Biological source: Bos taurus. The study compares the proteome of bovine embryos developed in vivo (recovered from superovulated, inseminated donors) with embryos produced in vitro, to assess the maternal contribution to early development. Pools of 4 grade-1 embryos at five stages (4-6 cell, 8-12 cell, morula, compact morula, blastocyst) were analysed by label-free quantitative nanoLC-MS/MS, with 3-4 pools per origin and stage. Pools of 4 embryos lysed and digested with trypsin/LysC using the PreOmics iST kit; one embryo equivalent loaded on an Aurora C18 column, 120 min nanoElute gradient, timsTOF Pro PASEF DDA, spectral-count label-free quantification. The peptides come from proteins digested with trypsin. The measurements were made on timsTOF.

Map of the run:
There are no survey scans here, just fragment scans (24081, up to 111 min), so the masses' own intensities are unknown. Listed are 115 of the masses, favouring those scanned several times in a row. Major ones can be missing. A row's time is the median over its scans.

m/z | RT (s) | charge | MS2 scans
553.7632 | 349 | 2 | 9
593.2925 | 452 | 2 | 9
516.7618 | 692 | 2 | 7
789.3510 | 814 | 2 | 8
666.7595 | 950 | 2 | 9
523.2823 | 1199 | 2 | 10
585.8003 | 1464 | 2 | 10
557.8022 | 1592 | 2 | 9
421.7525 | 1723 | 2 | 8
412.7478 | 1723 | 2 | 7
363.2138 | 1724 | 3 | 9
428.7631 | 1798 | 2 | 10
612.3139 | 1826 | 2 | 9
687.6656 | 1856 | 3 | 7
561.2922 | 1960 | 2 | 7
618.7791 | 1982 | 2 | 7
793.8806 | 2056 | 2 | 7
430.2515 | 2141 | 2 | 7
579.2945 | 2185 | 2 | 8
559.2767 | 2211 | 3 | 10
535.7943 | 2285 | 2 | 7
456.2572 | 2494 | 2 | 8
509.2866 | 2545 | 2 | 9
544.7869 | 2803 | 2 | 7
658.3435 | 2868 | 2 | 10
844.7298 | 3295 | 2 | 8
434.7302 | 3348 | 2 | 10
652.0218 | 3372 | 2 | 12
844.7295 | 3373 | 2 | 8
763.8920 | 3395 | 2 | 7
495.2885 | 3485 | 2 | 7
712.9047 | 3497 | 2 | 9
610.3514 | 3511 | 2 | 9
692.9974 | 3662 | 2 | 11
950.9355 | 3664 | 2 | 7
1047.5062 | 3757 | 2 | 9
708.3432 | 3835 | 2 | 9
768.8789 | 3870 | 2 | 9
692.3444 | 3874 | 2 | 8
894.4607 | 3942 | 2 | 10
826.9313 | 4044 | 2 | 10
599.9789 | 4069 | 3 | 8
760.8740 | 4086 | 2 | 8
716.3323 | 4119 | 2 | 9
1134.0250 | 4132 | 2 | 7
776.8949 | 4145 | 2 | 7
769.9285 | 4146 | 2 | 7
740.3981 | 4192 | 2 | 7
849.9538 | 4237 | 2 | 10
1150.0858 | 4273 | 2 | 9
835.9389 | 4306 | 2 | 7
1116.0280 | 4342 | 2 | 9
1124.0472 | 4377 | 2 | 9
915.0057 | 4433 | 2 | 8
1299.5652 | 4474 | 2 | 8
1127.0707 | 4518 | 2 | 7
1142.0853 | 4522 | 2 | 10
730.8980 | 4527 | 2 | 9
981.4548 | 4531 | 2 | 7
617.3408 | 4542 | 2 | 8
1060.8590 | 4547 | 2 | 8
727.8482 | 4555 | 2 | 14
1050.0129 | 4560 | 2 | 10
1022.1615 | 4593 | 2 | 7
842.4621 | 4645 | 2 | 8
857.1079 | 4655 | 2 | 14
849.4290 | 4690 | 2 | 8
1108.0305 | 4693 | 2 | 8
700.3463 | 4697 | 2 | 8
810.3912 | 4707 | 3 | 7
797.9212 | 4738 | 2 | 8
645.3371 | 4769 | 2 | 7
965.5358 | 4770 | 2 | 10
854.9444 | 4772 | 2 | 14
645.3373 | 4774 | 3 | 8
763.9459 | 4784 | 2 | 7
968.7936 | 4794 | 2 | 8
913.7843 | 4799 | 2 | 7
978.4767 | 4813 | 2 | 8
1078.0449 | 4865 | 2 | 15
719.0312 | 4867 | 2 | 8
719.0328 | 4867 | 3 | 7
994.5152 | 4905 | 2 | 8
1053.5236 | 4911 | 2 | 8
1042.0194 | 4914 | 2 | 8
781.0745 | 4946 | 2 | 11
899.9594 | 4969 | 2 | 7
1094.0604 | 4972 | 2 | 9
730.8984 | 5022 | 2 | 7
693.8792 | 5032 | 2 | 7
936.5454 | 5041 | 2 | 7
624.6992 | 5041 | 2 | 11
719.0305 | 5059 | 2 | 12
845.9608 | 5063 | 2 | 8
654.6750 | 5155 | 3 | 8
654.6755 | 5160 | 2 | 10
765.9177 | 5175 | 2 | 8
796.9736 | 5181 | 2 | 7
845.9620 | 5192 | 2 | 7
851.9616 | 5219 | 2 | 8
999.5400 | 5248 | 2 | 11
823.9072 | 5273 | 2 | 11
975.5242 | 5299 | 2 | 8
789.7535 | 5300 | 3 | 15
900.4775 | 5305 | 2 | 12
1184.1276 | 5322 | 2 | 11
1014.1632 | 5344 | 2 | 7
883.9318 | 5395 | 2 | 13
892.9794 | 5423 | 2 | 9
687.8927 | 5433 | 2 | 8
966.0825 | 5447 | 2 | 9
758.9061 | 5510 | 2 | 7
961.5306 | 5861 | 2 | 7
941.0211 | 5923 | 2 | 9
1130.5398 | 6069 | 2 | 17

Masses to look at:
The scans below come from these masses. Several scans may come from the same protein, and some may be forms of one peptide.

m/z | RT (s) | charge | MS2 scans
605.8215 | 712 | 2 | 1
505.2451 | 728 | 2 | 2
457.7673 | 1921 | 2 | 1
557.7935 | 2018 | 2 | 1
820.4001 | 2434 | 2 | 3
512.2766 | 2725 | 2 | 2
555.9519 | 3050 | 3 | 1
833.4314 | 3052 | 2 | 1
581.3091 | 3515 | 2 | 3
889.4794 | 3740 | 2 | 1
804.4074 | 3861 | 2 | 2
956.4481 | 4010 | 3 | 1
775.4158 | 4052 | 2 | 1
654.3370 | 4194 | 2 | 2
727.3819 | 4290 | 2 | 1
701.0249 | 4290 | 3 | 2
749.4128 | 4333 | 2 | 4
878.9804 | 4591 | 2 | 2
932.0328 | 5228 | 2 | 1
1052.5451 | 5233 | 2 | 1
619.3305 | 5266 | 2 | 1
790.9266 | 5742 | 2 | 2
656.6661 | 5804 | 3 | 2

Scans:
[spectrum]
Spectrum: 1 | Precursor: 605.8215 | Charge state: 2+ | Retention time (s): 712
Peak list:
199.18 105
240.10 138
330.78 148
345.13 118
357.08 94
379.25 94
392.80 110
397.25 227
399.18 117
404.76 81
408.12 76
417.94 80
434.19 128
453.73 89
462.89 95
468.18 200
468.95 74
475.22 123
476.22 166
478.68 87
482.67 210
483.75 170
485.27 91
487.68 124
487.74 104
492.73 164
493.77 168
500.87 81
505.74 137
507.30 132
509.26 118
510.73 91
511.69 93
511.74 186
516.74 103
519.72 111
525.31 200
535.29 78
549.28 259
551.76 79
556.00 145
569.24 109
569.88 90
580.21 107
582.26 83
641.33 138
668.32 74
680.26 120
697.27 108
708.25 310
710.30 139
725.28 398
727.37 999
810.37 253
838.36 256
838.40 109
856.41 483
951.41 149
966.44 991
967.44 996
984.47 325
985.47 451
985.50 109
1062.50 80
Best hit: LIQESDQHLK
Probability correct: 99%
Fragment annotation:
* 397.25 = y3
* 525.31 = y4
* 727.37 = y6
* 856.41 = y7
* 984.47 = y8
* 549.28 = y9^2
* 507.30 = y4-H2O
* 838.40 = y7-H2O
* 967.44 = y8-NH3
* 668.32 = b6-H2O
* 199.18 = a2
* 468.18 = SDQH internal

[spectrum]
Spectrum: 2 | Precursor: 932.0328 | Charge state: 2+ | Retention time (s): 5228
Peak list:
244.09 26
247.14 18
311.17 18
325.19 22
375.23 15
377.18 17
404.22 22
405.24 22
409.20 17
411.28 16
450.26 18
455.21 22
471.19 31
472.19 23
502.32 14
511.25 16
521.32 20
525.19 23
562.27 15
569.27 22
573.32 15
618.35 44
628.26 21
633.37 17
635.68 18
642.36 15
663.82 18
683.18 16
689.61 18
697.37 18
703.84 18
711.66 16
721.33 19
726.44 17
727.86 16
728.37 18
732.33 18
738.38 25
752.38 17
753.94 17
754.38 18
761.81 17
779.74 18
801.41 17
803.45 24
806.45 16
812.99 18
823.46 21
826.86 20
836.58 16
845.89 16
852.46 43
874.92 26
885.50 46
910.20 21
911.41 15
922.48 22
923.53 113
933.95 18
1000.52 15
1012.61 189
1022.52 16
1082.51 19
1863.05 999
Best hit: EGGLGPLNIPLLADVTRK
Probability correct: 90%
Fragment annotation:
* 618.35 = y5
* 1012.61 = y9
* 753.94 = y14^2
* 244.09 = b3
* 511.25 = b6
* 738.38 = b8
* 721.33 = b8-NH3
* 923.53 = p-NH3^2
* 1863.05 = p

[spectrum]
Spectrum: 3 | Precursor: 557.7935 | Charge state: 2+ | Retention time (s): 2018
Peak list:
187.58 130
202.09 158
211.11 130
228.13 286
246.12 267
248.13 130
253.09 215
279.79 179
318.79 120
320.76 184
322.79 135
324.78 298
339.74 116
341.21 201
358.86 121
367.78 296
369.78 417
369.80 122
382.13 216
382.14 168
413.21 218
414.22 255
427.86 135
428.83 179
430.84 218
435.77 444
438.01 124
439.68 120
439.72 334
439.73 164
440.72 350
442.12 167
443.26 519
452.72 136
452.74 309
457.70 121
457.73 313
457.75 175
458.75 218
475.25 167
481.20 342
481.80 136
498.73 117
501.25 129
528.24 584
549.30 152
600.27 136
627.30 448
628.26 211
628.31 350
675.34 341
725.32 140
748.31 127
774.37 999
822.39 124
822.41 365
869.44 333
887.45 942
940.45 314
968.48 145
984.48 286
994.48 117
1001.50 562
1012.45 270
Best hit: LNLFVDHEK
Probability correct: 99%
Fragment annotation:
* 413.21 = y3
* 528.24 = y4
* 627.30 = y5
* 774.37 = y6
* 887.45 = y7
* 1001.50 = y8
* 501.25 = y8^2
* 228.13 = b2
* 341.21 = b3
* 968.48 = b8
* 869.44 = y7-H2O
* 984.48 = y8-NH3
* 211.11 = b2-NH3
* 822.41 = b7-NH3
* 475.25 = LFVD internal
* 481.20 = VDHE internal

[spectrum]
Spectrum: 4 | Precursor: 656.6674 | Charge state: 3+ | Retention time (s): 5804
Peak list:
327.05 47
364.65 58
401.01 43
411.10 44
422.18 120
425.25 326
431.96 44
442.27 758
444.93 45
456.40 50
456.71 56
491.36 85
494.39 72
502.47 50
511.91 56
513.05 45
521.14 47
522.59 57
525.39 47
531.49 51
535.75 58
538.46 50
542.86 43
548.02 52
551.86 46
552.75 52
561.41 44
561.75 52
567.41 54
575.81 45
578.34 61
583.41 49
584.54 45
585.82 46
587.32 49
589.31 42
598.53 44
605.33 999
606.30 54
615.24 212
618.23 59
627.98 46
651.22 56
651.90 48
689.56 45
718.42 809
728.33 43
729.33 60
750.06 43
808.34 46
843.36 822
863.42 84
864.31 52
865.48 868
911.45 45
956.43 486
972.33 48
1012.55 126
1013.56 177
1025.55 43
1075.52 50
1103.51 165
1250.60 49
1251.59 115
Best hit: THGFDGLDLFFLYPGLR
Probability correct: 99%
Fragment annotation:
* 442.27 = y4
* 605.33 = y5
* 718.42 = y6
* 865.48 = y7
* 1012.55 = y8
* 615.24 = b6
* 728.33 = b7
* 843.36 = b8
* 422.18 = b8^2
* 956.43 = b9
* 1103.51 = b10
* 425.25 = y4-NH3

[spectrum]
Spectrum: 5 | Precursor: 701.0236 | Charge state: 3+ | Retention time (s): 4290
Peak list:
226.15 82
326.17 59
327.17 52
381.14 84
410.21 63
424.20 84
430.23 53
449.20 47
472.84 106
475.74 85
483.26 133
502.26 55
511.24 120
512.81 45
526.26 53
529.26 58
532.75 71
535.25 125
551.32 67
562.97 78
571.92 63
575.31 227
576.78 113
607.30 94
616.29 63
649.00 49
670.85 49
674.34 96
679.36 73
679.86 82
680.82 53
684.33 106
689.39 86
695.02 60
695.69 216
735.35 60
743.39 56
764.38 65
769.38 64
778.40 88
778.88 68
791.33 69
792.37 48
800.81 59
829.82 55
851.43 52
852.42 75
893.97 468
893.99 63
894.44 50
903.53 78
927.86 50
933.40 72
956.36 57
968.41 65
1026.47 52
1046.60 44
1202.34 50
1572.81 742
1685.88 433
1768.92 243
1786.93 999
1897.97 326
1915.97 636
Best hit: GQETISQLHSAFNLSELAR
Probability correct: 90%
Fragment annotation:
* 575.31 = y5
* 679.36 = y12^2
* 743.39 = y13^2
* 1572.81 = y14
* 1685.88 = y15
* 1786.93 = y16
* 893.97 = y16^2
* 1915.97 = y17
* 529.26 = b5
* 616.29 = b6
* 576.78 = b11^2
* 502.26 = y9-NH3^2
* 670.85 = y12-NH3^2
* 1768.92 = y16-H2O
* 1897.97 = y17-H2O
* 511.24 = b5-H2O
* 532.75 = b10-NH3^2
* 695.02 = p-H2O^3
* 430.23 = TISQ internal
* 679.86 = y12^2 M+1

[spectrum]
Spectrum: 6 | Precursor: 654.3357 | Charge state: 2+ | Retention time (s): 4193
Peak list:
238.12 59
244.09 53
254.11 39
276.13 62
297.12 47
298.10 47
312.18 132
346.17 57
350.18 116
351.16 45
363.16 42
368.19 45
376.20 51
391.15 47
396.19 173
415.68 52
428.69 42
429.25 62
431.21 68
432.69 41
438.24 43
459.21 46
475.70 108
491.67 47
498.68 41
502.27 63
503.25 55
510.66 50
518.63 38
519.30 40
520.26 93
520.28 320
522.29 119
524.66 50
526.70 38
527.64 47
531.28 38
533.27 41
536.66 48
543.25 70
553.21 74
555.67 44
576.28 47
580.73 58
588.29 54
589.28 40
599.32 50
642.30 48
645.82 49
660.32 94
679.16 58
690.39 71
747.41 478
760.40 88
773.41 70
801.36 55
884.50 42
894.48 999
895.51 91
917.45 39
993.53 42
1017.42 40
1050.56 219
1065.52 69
Best hit: EQGVFGGIPTFR
Probability correct: 90%
Fragment annotation:
* 520.28 = y4
* 690.39 = y6
* 747.41 = y7
* 894.48 = y8
* 993.53 = y9
* 1050.56 = y10
* 502.27 = y4-H2O
* 503.25 = y4-NH3
* 297.12 = b3-H2O
* 298.10 = b3-NH3
* 396.19 = b4-H2O
* 543.25 = b5-H2O
* 645.82 = p-NH3^2

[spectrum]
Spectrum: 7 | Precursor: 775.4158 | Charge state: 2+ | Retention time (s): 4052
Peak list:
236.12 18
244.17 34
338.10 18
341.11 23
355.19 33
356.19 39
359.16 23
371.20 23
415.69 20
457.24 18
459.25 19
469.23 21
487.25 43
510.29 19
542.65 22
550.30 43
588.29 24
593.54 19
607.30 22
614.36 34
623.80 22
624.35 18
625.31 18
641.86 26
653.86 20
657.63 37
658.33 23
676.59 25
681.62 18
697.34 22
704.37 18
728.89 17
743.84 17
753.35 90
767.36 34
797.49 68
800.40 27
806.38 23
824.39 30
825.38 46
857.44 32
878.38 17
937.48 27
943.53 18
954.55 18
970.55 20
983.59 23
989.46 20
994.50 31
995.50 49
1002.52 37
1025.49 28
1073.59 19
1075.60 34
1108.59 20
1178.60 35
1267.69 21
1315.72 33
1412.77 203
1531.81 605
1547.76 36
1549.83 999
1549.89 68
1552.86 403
Best hit: HPELFEALGIAQPK
Probability correct: 99%
Fragment annotation:
* 244.17 = y2
* 797.49 = y8
* 1073.59 = y10
* 1315.72 = y12
* 1412.77 = y13
* 753.35 = b6
* 824.39 = b7
* 937.48 = b8
* 469.23 = b8^2
* 994.50 = b9
* 1178.60 = b11
* 355.19 = y3-NH3
* 806.38 = b7-H2O
* 1549.83 = p

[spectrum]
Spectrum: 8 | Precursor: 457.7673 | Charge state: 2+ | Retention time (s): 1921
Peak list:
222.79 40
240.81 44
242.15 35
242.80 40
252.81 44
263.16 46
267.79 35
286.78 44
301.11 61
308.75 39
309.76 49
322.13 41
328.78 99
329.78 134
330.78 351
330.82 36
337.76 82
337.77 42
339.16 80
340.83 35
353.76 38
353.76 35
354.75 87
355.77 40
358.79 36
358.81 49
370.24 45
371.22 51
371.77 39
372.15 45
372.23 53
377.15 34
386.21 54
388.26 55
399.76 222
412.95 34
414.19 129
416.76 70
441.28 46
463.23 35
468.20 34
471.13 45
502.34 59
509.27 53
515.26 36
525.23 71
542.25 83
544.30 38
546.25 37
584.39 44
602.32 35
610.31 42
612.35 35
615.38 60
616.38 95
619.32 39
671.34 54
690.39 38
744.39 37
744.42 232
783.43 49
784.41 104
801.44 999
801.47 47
Best hit: LGENLQLK
Probability correct: 99%
Fragment annotation:
* 388.26 = y3
* 615.38 = y5
* 744.42 = y6
* 801.44 = y7
* 414.19 = b4
* 371.22 = y3-NH3
* 783.43 = y7-H2O
* 784.41 = y7-NH3
* 509.27 = b5-H2O
* 301.11 = GEN internal

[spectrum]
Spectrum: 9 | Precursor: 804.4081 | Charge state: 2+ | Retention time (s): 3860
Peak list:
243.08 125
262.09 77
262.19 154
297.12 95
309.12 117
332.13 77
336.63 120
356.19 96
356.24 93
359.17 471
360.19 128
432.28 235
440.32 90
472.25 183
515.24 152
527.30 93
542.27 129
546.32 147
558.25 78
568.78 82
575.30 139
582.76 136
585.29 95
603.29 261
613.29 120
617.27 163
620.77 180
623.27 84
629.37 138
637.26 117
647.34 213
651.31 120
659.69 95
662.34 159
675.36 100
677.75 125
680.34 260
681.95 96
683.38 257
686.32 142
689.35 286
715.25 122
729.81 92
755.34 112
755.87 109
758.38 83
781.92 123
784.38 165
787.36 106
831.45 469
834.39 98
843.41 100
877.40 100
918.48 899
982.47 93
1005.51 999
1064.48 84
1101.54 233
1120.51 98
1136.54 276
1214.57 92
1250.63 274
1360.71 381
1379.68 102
Best hit: VMQLMSSGVENALTK
Probability correct: 99%
Fragment annotation:
* 432.28 = y4
* 546.32 = y5
* 675.36 = y6
* 831.45 = y8
* 918.48 = y9
* 1005.51 = y10
* 1136.54 = y11
* 568.78 = y11^2
* 689.35 = y13^2
* 359.17 = b3
* 472.25 = b4
* 603.29 = b5
* 680.34 = y13-H2O^2
* 575.30 = a5

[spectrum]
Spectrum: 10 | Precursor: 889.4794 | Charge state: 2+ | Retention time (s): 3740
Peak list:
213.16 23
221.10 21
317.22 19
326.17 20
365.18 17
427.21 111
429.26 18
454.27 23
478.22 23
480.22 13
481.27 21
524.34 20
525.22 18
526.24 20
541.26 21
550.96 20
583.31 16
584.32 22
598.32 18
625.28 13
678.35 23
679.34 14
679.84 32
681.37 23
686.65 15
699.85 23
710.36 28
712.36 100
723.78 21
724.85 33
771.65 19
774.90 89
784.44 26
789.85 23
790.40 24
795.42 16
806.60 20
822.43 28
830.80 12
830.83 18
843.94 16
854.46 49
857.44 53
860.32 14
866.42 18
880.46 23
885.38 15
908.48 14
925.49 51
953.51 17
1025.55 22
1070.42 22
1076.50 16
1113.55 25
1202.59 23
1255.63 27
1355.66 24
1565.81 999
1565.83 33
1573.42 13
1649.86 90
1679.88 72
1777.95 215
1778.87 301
Best hit: VIPLTDNTVIEEHLGK
Probability correct: 99%
Fragment annotation:
* 317.22 = y3
* 454.27 = y4
* 583.31 = y5
* 712.36 = y6
* 1025.55 = y9
* 1355.66 = y12
* 678.35 = y12^2
* 1565.81 = y14
* 213.16 = b2
* 524.34 = b5
* 854.46 = b8
* 953.51 = b9
* 774.90 = y14-NH3^2
* 880.46 = p-H2O^2
* 1777.95 = p
* 427.21 = PLTD internal
* 541.26 = PLTDN internal

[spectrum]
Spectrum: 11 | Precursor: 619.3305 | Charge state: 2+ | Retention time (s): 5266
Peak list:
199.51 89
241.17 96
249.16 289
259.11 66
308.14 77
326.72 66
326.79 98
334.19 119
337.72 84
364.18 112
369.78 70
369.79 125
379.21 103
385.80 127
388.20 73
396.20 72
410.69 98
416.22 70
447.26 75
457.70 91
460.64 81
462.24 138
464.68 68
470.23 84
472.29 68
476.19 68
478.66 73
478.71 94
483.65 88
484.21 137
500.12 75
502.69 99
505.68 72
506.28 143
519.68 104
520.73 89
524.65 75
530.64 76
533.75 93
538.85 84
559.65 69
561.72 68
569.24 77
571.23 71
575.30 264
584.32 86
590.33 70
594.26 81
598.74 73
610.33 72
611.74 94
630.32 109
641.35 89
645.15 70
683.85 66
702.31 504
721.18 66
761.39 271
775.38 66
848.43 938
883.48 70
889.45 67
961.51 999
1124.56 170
Best hit: LYLSWLEWK
Probability correct: 99%
Fragment annotation:
* 462.24 = y3
* 761.39 = y5
* 848.43 = y6
* 961.51 = y7
* 1124.56 = y8
* 249.16 = a2
* 610.33 = p-H2O^2

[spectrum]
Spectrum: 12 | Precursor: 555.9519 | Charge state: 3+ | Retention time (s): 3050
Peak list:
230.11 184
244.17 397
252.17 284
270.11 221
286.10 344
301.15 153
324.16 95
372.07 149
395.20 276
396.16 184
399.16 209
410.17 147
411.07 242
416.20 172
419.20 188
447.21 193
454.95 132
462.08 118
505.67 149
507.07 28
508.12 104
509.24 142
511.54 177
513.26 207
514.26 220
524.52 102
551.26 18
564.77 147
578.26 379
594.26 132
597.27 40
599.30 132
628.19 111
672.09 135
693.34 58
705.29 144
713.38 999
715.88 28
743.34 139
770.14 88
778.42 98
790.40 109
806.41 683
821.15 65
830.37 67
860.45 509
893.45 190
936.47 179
Best hit: VTGHNSPLFSLPGDPK
Probability correct: 90%
Fragment annotation:
* 244.17 = y2
* 416.20 = y4
* 513.26 = y5
* 713.38 = y7
* 860.45 = y8
* 395.20 = b4
* 509.24 = b5
* 806.41 = b8
* 578.26 = b6-H2O
* 270.11 = PGD internal
* 396.16 = GHNS internal

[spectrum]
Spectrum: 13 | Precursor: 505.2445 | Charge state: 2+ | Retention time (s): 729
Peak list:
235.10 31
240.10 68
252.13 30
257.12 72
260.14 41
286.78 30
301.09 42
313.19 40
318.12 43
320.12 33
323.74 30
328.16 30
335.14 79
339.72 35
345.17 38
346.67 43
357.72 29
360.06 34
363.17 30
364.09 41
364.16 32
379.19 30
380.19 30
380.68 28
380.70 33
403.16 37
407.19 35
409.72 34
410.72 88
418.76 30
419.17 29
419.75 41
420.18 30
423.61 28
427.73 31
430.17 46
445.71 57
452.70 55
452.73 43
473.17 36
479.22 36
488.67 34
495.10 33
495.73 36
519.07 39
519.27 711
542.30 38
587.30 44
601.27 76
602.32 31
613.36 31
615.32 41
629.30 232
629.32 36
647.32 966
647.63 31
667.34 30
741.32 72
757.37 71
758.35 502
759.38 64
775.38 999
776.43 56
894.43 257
Best hit: AYQQALC[Carbamidomethyl]R
Probability correct: 95%
Fragment annotation:
* 335.14 = y2
* 519.27 = y4
* 260.14 = y4^2
* 647.32 = y5
* 775.38 = y6
* 235.10 = b2
* 363.17 = b3
* 318.12 = y2-NH3
* 758.35 = y6-NH3
* 257.12 = QQ internal
* 328.16 = QQA internal
* 420.18 = YQQ internal

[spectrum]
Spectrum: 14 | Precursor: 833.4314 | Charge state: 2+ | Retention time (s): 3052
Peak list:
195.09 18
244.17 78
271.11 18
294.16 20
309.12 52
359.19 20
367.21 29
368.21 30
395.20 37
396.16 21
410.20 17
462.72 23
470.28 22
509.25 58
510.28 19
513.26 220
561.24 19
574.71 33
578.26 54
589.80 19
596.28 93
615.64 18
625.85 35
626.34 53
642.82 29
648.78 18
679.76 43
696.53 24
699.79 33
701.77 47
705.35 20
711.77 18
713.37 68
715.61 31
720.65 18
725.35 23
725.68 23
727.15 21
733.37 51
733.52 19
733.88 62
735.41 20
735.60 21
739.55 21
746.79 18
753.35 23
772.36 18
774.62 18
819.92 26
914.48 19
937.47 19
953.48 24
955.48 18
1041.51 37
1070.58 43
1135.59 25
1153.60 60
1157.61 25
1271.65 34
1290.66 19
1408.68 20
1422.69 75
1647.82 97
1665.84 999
The same neutral mass as scan 12, at another charge and at about the same time. The peaks in common include that scan's b4, b5, y2, y5 and y7.
Best hit: VTGHNSPLFSLPGDPK
Probability correct: 99%
Fragment annotation:
* 244.17 = y2
* 359.19 = y3
* 513.26 = y5
* 626.34 = y6
* 713.37 = y7
* 1070.58 = y10
* 1157.61 = y11
* 1271.65 = y12
* 733.37 = y14^2
* 395.20 = b4
* 509.25 = b5
* 596.28 = b6
* 953.48 = b9
* 1153.60 = b11
* 1422.69 = b14
* 578.26 = b6-H2O
* 1135.59 = b11-H2O
* 1290.66 = b13-NH3
* 367.21 = a4
* 1665.84 = p
* 396.16 = GHNS internal
* 733.88 = y14^2 M+1

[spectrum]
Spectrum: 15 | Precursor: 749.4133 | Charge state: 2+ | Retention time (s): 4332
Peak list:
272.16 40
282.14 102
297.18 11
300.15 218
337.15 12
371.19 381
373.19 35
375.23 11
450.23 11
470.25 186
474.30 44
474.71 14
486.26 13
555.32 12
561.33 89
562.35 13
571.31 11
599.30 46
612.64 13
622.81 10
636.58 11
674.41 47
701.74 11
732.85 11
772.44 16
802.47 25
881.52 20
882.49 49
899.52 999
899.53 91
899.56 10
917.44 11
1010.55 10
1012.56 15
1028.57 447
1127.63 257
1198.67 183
Best hit: [Acetyl]-ASVAVEPQLSVVTR
Probability correct: 99%
Fragment annotation:
* 375.23 = y3
* 474.30 = y4
* 561.33 = y5
* 674.41 = y6
* 802.47 = y7
* 899.53 = y8
* 1028.57 = y9
* 1127.63 = y10
* 1198.67 = y11
* 300.15 = b3
* 371.19 = b4
* 470.25 = b5
* 599.30 = b6
* 881.52 = y8-H2O
* 882.49 = y8-NH3
* 1010.55 = y9-H2O
* 555.32 = y10-H2O^2
* 282.14 = b3-H2O
* 272.16 = a3
* 571.31 = a6

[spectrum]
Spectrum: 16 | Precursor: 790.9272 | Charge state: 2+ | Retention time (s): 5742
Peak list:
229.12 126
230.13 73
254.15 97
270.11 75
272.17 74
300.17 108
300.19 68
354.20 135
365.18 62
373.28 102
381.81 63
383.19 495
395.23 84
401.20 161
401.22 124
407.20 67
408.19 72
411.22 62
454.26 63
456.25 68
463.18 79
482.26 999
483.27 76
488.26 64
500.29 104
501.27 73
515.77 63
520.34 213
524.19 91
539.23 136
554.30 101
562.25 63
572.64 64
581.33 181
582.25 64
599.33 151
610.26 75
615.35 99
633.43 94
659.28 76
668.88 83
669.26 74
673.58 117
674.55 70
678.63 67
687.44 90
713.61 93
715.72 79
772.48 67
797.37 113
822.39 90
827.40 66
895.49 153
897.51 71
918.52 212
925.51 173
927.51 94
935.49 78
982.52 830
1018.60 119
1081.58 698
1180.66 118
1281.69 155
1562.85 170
Best hit: DLATVVSDM[Oxidation]IFLLK
Probability correct: 99%
Fragment annotation:
* 373.28 = y3
* 520.34 = y4
* 633.43 = y5
* 895.49 = y7
* 982.52 = y8
* 1081.58 = y9
* 1180.66 = y10
* 1281.69 = y11
* 229.12 = b2
* 401.20 = b4
* 599.33 = b6
* 918.52 = y8-CH4SO
* 383.19 = b4-H2O
* 482.26 = b5-H2O
* 581.33 = b6-H2O
* 300.19 = TVV internal
* 408.19 = M[Oxidation]IF internal
* 463.18 = SDM[Oxidation]I internal

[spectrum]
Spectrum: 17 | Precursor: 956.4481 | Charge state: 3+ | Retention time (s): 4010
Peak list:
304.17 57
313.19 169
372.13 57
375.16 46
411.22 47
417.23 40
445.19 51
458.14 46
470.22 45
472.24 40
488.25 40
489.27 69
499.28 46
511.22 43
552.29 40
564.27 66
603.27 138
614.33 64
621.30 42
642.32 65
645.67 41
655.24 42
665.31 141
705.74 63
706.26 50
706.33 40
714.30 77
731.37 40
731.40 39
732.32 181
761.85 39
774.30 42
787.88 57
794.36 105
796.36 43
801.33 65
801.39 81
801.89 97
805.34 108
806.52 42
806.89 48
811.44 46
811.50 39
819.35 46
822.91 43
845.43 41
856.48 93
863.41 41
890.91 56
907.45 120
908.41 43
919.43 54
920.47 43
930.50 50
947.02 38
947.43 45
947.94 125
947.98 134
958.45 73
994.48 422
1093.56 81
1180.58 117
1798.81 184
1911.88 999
Best hit: no peptide assigned

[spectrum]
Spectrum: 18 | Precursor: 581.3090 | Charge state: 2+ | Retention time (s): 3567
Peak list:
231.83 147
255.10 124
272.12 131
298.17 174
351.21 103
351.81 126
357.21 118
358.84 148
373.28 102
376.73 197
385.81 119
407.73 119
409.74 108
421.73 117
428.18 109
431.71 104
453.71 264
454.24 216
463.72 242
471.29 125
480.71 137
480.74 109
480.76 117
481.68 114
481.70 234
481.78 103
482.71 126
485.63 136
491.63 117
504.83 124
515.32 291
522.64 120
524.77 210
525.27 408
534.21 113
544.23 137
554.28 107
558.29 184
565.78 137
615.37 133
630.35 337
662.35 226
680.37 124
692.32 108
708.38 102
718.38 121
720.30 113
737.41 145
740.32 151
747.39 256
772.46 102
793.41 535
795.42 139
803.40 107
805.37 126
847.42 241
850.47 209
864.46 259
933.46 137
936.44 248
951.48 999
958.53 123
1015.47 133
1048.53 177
Best hit: LPSAYDLINR
Probability correct: 99%
Fragment annotation:
* 515.32 = y4
* 630.35 = y5
* 793.41 = y6
* 864.46 = y7
* 951.48 = y8
* 1048.53 = y9
* 524.77 = y9^2
* 298.17 = b3
* 847.42 = y7-NH3
* 933.46 = y8-H2O
* 351.21 = b4-H2O
* 534.21 = PSAYD internal

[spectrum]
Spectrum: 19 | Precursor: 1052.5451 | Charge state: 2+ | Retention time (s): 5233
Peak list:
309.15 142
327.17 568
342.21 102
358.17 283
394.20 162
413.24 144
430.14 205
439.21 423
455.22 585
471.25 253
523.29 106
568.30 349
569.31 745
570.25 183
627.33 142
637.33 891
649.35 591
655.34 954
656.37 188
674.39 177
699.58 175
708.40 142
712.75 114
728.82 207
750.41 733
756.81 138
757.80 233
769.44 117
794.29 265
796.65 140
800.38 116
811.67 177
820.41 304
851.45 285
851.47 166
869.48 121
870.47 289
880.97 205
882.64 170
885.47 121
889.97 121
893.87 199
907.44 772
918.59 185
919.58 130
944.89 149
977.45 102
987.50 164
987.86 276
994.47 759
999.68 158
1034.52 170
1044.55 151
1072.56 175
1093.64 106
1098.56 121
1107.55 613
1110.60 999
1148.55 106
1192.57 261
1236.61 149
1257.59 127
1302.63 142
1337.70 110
Best hit: [Acetyl]-AAAAQLSLTQLSSGNPLYEK
Probability correct: 99%
Fragment annotation:
* 439.21 = y3
* 649.35 = y5
* 820.41 = y7
* 907.44 = y8
* 994.47 = y9
* 1107.55 = y10
* 327.17 = b4
* 455.22 = b5
* 568.30 = b6
* 655.34 = b7
* 869.48 = b9
* 1110.60 = b11
* 977.45 = y9-NH3
* 880.97 = y16-NH3^2
* 987.50 = y19-NH3^2
* 309.15 = b4-H2O
* 637.33 = b7-H2O
* 750.41 = b8-H2O
* 851.47 = b9-H2O

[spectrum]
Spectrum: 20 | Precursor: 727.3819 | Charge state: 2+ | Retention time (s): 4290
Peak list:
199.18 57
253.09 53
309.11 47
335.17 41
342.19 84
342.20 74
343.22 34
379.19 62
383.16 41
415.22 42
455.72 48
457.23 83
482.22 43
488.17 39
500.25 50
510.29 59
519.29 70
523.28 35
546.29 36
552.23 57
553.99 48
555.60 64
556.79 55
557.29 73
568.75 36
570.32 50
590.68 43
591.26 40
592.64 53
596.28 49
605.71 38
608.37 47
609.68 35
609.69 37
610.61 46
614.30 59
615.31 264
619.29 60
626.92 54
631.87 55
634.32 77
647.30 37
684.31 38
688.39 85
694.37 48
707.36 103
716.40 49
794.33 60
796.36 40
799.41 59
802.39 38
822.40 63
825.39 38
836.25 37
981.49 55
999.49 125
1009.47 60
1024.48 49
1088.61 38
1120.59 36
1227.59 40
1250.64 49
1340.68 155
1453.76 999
Best hit: ILDIDHIDLAMGK
Probability correct: 99%
Fragment annotation:
* 519.29 = y5
* 634.32 = y6
* 999.49 = y9
* 500.25 = y9^2
* 556.79 = y10^2
* 1227.59 = y11
* 614.30 = y11^2
* 1340.68 = y12
* 342.20 = b3
* 570.32 = b5
* 707.36 = b6
* 1250.64 = b11
* 981.49 = y9-H2O
* 199.18 = a2
* 1453.76 = p
* 457.23 = LDID internal
* 557.29 = y10^2 M+1

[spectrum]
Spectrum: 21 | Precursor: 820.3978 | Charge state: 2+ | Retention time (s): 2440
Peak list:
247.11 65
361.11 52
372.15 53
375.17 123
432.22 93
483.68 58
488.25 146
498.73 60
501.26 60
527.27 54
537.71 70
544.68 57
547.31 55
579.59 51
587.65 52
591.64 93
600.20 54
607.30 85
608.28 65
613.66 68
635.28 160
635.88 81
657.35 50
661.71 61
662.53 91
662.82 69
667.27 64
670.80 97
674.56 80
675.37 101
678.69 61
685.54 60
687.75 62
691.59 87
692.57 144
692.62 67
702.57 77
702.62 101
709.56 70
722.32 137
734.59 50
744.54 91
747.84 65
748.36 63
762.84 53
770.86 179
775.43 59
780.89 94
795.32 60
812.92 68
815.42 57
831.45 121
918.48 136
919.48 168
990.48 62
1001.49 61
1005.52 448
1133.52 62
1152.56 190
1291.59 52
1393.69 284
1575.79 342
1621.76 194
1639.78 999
Against scan 9, this peptide measures about 31.98 Da heavier. Recurring here: that scan's y6, y8, y9 and y10. Shifted by that mass: scan 9's b5 to 635.28.
Best hit: VM[Oxidation]QLM[Oxidation]SSGVENALTK
Probability correct: 99%
Fragment annotation:
* 675.37 = y6
* 831.45 = y8
* 918.48 = y9
* 1005.52 = y10
* 1152.56 = y11
* 1393.69 = y13
* 770.86 = y14^2
* 247.11 = b2
* 375.17 = b3
* 488.25 = b4
* 635.28 = b5
* 722.32 = b6
* 657.35 = y6-H2O
* 1639.78 = p

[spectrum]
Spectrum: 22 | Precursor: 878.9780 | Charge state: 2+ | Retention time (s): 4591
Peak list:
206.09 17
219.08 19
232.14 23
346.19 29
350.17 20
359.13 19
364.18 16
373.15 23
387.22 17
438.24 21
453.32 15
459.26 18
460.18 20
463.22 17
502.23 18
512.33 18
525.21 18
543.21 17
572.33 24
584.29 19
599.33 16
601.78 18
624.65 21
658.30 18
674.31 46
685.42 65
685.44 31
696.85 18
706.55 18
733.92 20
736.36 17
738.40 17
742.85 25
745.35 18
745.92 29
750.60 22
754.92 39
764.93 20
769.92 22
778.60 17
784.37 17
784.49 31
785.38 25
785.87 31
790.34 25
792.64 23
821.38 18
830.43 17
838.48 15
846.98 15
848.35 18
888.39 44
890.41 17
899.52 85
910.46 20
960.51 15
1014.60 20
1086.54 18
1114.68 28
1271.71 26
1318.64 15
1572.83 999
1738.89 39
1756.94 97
Best hit: ALPGM[Oxidation]GTTIDVILINGR
Probability correct: 99%
Fragment annotation:
* 232.14 = y2
* 346.19 = y3
* 459.26 = y4
* 685.44 = y6
* 784.49 = y7
* 899.52 = y8
* 1271.71 = y12
* 738.40 = y14^2
* 1572.83 = y15
* 745.35 = b8
* 846.98 = p-CH4SO^2

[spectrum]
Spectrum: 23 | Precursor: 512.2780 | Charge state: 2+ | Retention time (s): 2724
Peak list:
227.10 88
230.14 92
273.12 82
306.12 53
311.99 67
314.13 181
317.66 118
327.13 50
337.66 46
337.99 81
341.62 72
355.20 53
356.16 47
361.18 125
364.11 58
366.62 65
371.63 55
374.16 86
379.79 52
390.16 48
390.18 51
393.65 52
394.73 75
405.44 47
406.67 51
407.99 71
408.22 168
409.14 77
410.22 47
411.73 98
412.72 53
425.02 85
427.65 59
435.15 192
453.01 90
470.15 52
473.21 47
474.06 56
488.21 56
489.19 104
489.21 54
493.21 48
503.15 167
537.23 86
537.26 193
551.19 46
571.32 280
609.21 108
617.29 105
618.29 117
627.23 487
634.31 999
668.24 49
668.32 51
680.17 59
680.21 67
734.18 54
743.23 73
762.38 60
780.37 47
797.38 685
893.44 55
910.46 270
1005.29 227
Best hit: ILYPEFNK
Probability correct: 99%
Fragment annotation:
* 408.22 = y3
* 537.26 = y4
* 634.31 = y5
* 317.66 = y5^2
* 797.38 = y6
* 910.46 = y7
* 617.29 = y5-NH3
* 893.44 = y7-NH3
* 390.16 = YPE internal
* 488.21 = PEFN internal

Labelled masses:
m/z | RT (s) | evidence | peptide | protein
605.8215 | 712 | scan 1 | LIQESDQHLK | TCERG1
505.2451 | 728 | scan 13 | AYQQALC[Carbamidomethyl]R | PLIN2
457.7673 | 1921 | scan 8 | LGENLQLK | IDH1
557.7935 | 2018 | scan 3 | LNLFVDHEK | IDI1
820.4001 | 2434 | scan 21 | VM[Oxidation]QLM[Oxidation]SSGVENALTK | PLIN2
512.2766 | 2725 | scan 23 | ILYPEFNK | OVGP1
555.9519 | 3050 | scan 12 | VTGHNSPLFSLPGDPK | OVGP1
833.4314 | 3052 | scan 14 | VTGHNSPLFSLPGDPK | OVGP1
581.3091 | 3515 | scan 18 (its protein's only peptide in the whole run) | LPSAYDLINR | SLC35B3 (rests on one peptide)
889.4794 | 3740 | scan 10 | VIPLTDNTVIEEHLGK | RPL7L1
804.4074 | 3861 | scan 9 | VMQLMSSGVENALTK | PLIN2
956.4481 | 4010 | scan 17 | unassigned | -
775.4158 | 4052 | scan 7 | HPELFEALGIAQPK | PSMC5
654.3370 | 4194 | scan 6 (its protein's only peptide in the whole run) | EQGVFGGIPTFR | SCARB1 (rests on one peptide)
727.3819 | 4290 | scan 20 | ILDIDHIDLAMGK | TIMM44
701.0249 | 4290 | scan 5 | GQETISQLHSAFNLSELAR | PLIN2
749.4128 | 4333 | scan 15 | [Acetyl]-ASVAVEPQLSVVTR | PLIN2
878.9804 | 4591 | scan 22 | ALPGM[Oxidation]GTTIDVILINGR | EIF5B
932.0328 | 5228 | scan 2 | EGGLGPLNIPLLADVTRK | PRDX2
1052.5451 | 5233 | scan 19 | [Acetyl]-AAAAQLSLTQLSSGNPLYEK | EPS15
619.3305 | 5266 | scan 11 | LYLSWLEWK | PLIN2
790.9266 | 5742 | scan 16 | DLATVVSDM[Oxidation]IFLLK | SCPEP1
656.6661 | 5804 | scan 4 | THGFDGLDLFFLYPGLR | OVGP1

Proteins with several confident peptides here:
- Scans 4, 12, 14 and 23: 3 peptides of Oviduct-specific glycoprotein (OVGP1, Q28042). These scans cover residues 73-80, 127-143 and 219-234 of its 537 residues.
- Scans 5, 9, 11, 13, 15 and 21: 5 peptides of Perilipin-2 (PLIN2, Q9TUM6). These scans cover residues 2-15, 168-182, 231-238, 246-264 and 281-289 of its 450 residues.